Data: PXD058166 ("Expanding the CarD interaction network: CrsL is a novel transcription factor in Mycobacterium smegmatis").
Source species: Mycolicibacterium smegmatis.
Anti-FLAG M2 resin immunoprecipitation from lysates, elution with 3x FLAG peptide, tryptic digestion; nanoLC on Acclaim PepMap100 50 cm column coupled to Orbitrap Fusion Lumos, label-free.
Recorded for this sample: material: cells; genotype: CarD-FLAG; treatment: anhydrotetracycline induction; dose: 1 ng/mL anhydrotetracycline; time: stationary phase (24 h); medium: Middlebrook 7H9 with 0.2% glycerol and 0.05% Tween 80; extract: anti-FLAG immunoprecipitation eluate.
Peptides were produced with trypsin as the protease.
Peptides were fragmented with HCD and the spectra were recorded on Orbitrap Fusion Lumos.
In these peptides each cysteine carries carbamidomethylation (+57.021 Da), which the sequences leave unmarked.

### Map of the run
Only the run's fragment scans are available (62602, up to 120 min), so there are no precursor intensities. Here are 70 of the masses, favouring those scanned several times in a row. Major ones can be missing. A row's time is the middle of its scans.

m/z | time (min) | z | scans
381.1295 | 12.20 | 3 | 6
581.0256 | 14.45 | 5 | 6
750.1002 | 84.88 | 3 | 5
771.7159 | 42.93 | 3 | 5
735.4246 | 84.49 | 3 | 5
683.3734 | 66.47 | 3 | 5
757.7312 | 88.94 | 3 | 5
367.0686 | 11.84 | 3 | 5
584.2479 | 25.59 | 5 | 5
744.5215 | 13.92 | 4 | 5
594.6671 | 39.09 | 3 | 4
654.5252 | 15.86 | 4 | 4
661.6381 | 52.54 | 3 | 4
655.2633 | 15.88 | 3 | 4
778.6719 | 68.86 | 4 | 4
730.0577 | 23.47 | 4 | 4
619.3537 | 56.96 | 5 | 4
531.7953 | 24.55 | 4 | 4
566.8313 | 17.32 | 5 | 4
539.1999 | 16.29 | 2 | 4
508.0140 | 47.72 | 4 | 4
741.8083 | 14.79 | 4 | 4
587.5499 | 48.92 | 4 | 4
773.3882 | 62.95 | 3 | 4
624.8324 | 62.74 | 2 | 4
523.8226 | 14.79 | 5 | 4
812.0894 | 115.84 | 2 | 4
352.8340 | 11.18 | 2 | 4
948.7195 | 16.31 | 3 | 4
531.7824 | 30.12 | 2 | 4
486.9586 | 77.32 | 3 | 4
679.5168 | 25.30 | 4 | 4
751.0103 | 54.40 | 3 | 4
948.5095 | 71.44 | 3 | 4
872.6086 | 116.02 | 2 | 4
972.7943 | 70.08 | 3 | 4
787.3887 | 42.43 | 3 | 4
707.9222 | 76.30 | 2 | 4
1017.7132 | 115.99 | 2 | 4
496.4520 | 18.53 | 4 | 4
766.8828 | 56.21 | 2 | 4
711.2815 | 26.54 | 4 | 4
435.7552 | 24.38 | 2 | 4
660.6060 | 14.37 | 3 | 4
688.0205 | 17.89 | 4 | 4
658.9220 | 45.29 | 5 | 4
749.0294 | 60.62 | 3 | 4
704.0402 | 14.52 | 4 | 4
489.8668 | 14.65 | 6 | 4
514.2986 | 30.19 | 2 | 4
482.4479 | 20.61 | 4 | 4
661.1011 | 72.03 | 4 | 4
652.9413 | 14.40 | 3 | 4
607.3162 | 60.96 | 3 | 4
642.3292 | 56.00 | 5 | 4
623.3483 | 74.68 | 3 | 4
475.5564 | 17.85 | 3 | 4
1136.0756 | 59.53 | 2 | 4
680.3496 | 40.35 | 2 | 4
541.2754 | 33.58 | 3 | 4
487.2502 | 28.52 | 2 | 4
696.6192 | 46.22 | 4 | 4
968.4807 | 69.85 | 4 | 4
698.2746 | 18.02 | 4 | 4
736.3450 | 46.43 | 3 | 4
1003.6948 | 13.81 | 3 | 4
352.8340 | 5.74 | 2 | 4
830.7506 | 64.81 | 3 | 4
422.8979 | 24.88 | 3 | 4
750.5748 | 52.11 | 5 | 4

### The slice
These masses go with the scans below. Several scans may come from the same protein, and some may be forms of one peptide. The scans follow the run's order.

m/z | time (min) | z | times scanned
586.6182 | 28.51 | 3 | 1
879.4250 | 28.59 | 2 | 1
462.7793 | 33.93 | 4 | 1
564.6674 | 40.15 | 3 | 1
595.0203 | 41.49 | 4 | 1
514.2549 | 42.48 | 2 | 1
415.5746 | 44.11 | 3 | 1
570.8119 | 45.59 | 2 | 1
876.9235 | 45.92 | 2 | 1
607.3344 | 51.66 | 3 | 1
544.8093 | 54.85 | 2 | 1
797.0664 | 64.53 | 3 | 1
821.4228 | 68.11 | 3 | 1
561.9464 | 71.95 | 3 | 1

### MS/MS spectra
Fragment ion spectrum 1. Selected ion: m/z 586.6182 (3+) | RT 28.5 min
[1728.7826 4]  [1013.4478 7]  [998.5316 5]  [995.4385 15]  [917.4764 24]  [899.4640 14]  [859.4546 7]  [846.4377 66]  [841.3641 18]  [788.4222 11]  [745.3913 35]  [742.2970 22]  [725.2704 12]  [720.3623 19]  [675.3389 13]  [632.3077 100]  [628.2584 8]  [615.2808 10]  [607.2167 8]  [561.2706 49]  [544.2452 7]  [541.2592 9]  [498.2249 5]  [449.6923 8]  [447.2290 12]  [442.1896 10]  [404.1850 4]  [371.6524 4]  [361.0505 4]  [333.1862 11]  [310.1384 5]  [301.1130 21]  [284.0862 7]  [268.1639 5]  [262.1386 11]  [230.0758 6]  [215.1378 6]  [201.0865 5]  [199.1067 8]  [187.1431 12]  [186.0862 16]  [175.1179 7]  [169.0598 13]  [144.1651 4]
Fragment matches:
175.1179 → y1 +R
333.1862 → y3 +GT
447.2290 → y4 +N
561.2706 → y5 +N
632.3077 → y6 +A
745.3913 → y7 +I
846.4377 → y8 +T
917.4764 → y9 +A
186.0862 → b2 +AN
301.1130 → b3 +D
628.2584 → b6 +PTE
742.2970 → b7 +N
841.3641 → b8 +V
1013.4478 → b10 +AT
544.2452 → y5-NH3
615.2808 → y6-NH3
899.4640 → y9-H2O
998.5316 → y10-H2O
720.3623 → y14-H2O++
169.0598 → b2-NH3
284.0862 → b3-NH3
725.2704 → b7-NH3
995.4385 → b10-H2O
187.1431 → int. TI-CO
199.1067 → int. PT
215.1378 → int. TI
230.0758 → int. ND
442.1896 → int. PTEN
541.2592 → int. PTENV
Suggested sequence: ANDPTENVATIANNGTR - 0.99

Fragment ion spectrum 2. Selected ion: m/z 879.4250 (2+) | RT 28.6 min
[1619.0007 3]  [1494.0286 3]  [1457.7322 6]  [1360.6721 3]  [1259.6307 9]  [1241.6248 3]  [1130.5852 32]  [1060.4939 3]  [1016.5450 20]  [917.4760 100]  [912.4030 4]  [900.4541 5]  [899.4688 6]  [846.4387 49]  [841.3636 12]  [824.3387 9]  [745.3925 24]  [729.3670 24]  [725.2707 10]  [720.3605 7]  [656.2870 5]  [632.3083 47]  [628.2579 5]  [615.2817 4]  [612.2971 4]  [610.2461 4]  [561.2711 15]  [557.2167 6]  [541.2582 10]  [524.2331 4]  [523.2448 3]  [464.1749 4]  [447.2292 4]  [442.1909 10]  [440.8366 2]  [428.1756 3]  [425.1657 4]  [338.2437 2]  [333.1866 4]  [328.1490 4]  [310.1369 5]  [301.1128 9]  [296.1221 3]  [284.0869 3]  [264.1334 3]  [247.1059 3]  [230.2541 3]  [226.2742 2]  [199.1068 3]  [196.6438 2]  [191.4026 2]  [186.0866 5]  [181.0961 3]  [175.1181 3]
Same neutral mass as scan 1, at another charge and at about the same time. Shared peaks include that scan's y1, y3, y4, y5, y6, y7, y8 and y9.
Fragment matches:
175.1181 → y1 +R
333.1866 → y3 +GT
447.2292 → y4 +N
561.2711 → y5 +N
632.3083 → y6 +A
745.3925 → y7 +I
846.4387 → y8 +T
917.4760 → y9 +A
1016.5450 → y10 +V
1130.5852 → y11 +N
1259.6307 → y12 +E
1360.6721 → y13 +T
1457.7322 → y14 +P
729.3670 → y14++
186.0866 → b2 +AN
301.1128 → b3 +D
628.2579 → b6 +PTE
841.3636 → b8 +NV
912.4030 → b9 +A
615.2817 → y6-NH3
899.4688 → y9-H2O
900.4541 → y9-NH3
1241.6248 → y12-H2O
720.3605 → y14-H2O++
284.0869 → b3-NH3
610.2461 → b6-H2O
725.2707 → b7-NH3
824.3387 → b8-NH3
181.0961 → int. PT-H2O
199.1068 → int. PT
310.1369 → int. PTE-H2O
328.1490 → int. PTE
428.1756 → int. NDPT
442.1909 → int. PTEN
541.2582 → int. PTENV
612.2971 → int. PTENVA
Suggested sequence: ANDPTENVATIANNGTR - 0.99

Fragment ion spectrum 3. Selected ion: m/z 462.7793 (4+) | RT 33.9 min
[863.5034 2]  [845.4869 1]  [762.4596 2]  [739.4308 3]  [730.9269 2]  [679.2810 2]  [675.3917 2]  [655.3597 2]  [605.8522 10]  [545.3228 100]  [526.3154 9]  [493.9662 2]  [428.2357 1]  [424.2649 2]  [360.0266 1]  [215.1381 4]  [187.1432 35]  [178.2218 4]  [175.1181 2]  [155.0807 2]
Fragment matches:
175.1181 → y1 +R
605.8522 → y11++
493.9662 → y13+++ +LR
526.3154 → y14+++ +P
545.3228 → y15+++ +G
215.1381 → b2 +TI
863.5034 → b9
428.2357 → y3-NH3
655.3597 → y5-NH3
675.3917 → y12-NH3++
187.1432 → a2
155.0807 → int. GP
424.2649 → int. GPLR
Suggested sequence: TIGPLRPGALTVNLNRR - 0.90

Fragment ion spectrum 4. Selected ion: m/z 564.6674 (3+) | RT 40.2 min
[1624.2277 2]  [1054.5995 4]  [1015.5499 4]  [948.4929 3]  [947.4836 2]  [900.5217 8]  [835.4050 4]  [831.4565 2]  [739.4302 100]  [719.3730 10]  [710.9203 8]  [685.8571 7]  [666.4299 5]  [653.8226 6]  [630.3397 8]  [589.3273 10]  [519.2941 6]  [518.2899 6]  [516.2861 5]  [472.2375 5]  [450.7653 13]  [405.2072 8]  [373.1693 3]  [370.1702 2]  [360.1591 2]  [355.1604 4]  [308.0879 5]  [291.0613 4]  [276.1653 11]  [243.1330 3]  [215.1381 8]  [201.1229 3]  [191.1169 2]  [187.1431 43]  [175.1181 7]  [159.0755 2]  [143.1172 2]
Fragment matches:
175.1181 → y1 +R
516.2861 → y4 +NLN
900.5217 → y8
450.7653 → y8++
1054.5995 → y10 +PG
710.9203 → y13++ +PLR
739.4302 → y14++ +G
215.1381 → b2 +TI
187.1431 → a2
201.1229 → int. TV
Suggested sequence: TIGPLRPGALTVNLNR - 0.90

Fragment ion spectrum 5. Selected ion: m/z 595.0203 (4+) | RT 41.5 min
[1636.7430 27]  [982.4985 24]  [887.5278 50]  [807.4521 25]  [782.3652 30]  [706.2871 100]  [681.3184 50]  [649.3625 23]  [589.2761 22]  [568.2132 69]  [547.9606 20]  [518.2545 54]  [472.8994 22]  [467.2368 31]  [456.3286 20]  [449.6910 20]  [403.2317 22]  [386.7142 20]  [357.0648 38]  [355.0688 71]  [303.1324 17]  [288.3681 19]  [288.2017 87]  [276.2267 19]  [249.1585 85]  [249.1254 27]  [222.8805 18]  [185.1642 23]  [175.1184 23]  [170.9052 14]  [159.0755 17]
Fragment matches:
175.1184 → y1 +R
288.2017 → y2 +I
403.2317 → y3 +D
518.2545 → y4 +D
681.3184 → y5 +Y
782.3652 → y6 +T
706.2871 → b12++
249.1585 → a2
Suggested sequence: YLADEHDHDLSDLATYDDIR - 0.90

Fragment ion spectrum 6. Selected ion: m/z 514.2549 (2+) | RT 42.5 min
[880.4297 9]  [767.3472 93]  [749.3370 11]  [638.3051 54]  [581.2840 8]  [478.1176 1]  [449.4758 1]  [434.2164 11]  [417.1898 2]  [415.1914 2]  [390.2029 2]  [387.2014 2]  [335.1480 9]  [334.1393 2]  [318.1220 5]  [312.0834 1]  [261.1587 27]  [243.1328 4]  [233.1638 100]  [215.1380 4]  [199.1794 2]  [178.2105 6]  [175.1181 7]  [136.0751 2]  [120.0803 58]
Fragment matches:
175.1181 → y1 +R
335.1480 → y2 +C
434.2164 → y3 +V
581.2840 → y4 +F
638.3051 → y5 +G
767.3472 → y6 +E
880.4297 → y7 +L
261.1587 → b2 +FL
390.2029 → b3 +E
318.1220 → y2-NH3
417.1898 → y3-NH3
749.3370 → y6-H2O
233.1638 → a2
215.1380 → int. LE-CO
243.1328 → int. LE
334.1393 → int. EGF
120.0803 → Imm-F
Suggested sequence: FLEGFVCR - 0.99

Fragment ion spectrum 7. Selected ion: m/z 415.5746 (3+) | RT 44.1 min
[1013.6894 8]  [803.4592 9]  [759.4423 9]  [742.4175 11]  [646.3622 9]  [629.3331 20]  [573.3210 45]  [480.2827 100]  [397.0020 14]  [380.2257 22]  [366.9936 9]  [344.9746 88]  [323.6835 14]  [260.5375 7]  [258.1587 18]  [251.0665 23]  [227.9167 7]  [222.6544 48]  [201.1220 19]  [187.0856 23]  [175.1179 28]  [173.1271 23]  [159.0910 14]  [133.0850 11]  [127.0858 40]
Fragment matches:
175.1179 → y1 +R
222.6544 → y3++ +LR
646.3622 → y5 +SD
323.6835 → y5++
759.4423 → y6 +I
380.2257 → y6++
480.2827 → y8++ +SL
573.3210 → y9++ +W
629.3331 → y5-NH3
742.4175 → y6-NH3
258.1587 → a2
173.1271 → int. SL-CO
201.1220 → int. SL
159.0910 → Imm-W
Suggested sequence: VWSLISDLRR - 0.99

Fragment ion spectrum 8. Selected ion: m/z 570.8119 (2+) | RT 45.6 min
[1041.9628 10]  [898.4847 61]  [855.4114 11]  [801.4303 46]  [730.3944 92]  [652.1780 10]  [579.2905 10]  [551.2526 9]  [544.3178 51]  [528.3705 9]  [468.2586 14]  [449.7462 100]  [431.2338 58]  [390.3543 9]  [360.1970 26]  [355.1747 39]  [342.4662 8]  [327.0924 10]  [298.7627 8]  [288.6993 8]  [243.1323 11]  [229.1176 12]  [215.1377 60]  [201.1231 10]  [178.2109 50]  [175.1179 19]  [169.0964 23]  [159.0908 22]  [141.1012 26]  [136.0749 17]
Fragment matches:
175.1179 → y1 +R
360.1970 → y3 +AN
431.2338 → y4 +A
544.3178 → y5 +L
730.3944 → y6 +W
801.4303 → y7 +A
898.4847 → y8 +P
449.7462 → y8++
243.1323 → b2 +EL
579.2905 → b5-H2O
215.1377 → a2
141.1012 → int. PA-CO
169.0964 → int. PA
355.1747 → int. PAW
468.2586 → int. LPAW
159.0908 → Imm-W
Suggested sequence: ELPAWLAANR - 0.99

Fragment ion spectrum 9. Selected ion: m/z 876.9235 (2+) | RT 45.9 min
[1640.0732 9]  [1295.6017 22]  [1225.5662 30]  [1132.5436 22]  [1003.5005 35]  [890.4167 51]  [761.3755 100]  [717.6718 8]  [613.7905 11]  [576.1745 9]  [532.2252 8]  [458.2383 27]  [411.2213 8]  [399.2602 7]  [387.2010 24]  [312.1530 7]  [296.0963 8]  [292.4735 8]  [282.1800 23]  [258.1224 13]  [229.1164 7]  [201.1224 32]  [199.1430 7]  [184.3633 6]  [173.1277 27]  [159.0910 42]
Fragment matches:
761.3755 → y7
890.4167 → y8 +E
1003.5005 → y9 +L
1132.5436 → y10 +E
1295.6017 → y11 +Y
201.1224 → b2 +TV
387.2010 → b3 +W
458.2383 → b4 +A
173.1277 → a2
258.1224 → int. WA
159.0910 → Imm-W
Suggested sequence: TVWAYELEPTETGTR - 0.99

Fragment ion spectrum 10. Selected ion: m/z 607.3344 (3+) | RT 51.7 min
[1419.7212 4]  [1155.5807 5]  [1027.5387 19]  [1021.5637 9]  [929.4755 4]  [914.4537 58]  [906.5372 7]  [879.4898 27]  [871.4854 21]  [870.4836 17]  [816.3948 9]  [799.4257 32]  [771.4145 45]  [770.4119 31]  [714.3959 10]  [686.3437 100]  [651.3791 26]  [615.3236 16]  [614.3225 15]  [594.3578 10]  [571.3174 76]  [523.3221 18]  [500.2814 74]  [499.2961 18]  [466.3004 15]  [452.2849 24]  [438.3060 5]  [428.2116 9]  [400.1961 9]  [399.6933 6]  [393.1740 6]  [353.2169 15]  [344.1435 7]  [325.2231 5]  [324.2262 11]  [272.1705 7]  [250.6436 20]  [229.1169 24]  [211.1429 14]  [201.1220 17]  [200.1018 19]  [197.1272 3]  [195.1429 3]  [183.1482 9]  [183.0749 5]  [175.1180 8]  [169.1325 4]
Fragment matches:
175.1180 → y1 +R
500.2814 → y4 +PVE
250.6436 → y4++
571.3174 → y5 +A
686.3437 → y6 +D
799.4257 → y7 +I
914.4537 → y8 +D
1027.5387 → y9 +I
353.2169 → b4
466.3004 → b5 +L
594.3578 → b6 +Q
906.5372 → b9 +AQI
1021.5637 → b10 +D
325.2231 → a4
438.3060 → a5
169.1325 → int. PV-CO
183.1482 → int. PL-CO
197.1272 → int. PV
200.1018 → int. QA
201.1220 → int. ID-CO
211.1429 → int. PL
229.1169 → int. ID
324.2262 → int. PLL
344.1435 → int. DID
428.2116 → int. AQID
452.2849 → int. PLLQ
523.3221 → int. PLLQA
651.3791 → int. PLLQAQ
Suggested sequence: AAPLLQAQIDIDAPVER - 0.99

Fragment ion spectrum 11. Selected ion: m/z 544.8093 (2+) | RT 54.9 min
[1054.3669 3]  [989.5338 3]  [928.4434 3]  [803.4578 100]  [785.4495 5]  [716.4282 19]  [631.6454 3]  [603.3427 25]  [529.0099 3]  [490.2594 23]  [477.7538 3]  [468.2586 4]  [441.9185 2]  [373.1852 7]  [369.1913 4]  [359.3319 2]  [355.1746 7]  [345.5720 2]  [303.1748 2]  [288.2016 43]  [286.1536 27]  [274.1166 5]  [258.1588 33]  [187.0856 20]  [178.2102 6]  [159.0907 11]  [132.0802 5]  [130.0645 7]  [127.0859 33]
Fragment matches:
288.2016 → y2 +LR
490.2594 → y4 +SD
603.3427 → y5 +I
716.4282 → y6 +L
803.4578 → y7 +S
989.5338 → y8 +W
286.1536 → b2 +VW
373.1852 → b3 +S
785.4495 → y7-H2O
355.1746 → b3-H2O
468.2586 → b4-H2O
258.1588 → a2
274.1166 → int. WS
159.0907 → Imm-W
Suggested sequence: VWSLISDLR - 0.99

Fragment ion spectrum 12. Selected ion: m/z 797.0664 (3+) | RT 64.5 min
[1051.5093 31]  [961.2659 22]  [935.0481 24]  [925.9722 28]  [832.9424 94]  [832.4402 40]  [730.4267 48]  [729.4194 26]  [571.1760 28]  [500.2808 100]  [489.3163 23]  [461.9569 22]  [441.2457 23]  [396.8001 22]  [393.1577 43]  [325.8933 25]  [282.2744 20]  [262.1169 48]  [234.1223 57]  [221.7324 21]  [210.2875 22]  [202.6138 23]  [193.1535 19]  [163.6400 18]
Fragment matches:
500.2808 → y4
832.4402 → y14++
262.1169 → b2 +NF
393.1577 → b3 +M
234.1223 → a2
Suggested sequence: NFMFWPTTCHILEVIPQQK - 0.60

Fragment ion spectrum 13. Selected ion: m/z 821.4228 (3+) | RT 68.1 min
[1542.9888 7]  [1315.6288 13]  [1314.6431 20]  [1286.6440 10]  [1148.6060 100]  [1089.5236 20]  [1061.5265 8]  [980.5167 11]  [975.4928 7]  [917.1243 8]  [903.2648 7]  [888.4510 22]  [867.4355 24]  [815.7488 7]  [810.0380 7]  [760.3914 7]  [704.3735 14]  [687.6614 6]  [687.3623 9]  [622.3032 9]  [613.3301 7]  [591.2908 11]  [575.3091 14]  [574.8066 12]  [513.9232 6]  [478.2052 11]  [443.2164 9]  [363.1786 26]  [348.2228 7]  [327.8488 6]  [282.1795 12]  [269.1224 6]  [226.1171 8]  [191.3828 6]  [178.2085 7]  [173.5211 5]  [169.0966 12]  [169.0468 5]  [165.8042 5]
Fragment matches:
363.1786 → y3 +GMR
478.2052 → y4 +D
591.2908 → y5 +L
704.3735 → y6 +L
867.4355 → y7 +Y
980.5167 → y8 +L
1148.6060 → y10 +PA
574.8066 → y10++
687.3623 → y13++ +PGA
613.3301 → b5
760.3914 → b6 +F
888.4510 → b7 +Q
975.4928 → b8 +S
1089.5236 → b10 +GG
622.3032 → b12++ +PG
1314.6431 → b13 +A
1061.5265 → a10
1286.6440 → a13
815.7488 → p-NH3+++
169.0966 → int. AP
226.1171 → int. PGA
269.1224 → int. GGPG
282.1795 → int. PAL
575.3091 → y10++ iso1
Suggested sequence: DIRVEFQSGGPGAPALYLLDGMR - 0.99

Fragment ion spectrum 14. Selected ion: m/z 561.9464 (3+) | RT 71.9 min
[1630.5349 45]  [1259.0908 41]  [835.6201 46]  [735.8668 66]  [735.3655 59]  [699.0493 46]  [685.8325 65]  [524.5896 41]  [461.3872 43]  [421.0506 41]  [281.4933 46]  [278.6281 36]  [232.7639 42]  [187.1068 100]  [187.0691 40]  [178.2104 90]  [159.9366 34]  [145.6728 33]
Fragment matches: no assignments
Suggested sequence: none found

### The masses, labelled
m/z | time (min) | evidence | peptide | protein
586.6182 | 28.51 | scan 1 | ANDPTENVATIANNGTR | Esterase (I7GFQ8)
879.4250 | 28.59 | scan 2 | ANDPTENVATIANNGTR | Esterase (I7GFQ8)
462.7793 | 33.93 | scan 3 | TIGPLRPGALTVNLNRR | Cyclase/dehydrase (A0R435)
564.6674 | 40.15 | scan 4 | TIGPLRPGALTVNLNR | Cyclase/dehydrase (A0R435)
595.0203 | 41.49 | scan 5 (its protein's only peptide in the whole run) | YLADEHDHDLSDLATYDDIR | Primosomal protein (I7G4K7) (rests on one peptide)
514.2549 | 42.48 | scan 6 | FLEGFVCR | Esterase (I7GFQ8)
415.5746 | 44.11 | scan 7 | VWSLISDLRR | Cyclase/dehydrase (A0R435)
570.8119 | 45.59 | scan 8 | ELPAWLAANR | Esterase (I7GFQ8)
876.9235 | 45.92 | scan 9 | TVWAYELEPTETGTR | Cyclase/dehydrase (A0R435)
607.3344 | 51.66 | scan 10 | AAPLLQAQIDIDAPVER | Cyclase/dehydrase (A0R435)
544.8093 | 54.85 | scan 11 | VWSLISDLR | Cyclase/dehydrase (A0R435)
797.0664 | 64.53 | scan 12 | NFMFWPTTCHILEVIPQQK (uncertain) | Cyclase/dehydrase (A0R435), if the peptide is right
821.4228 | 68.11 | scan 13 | DIRVEFQSGGPGAPALYLLDGMR | Esterase (I7GFQ8)
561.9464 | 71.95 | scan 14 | no label | -

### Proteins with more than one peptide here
- Scans 1, 2, 6, 8 and 13: 4 peptides of Esterase (MSMEI_6230, I7GFQ8). These scans cover residues 64-86, 149-158, 237-253 and 275-282 of its 335 residues.
- Scans 3, 4, 7, 9, 10 and 11: 6 peptides of Cyclase/dehydrase (MSMEG_5690, A0R435). These scans cover residues 2-28, 41-57 and 86-100 of its 150 residues. Scan 12 may belong here too.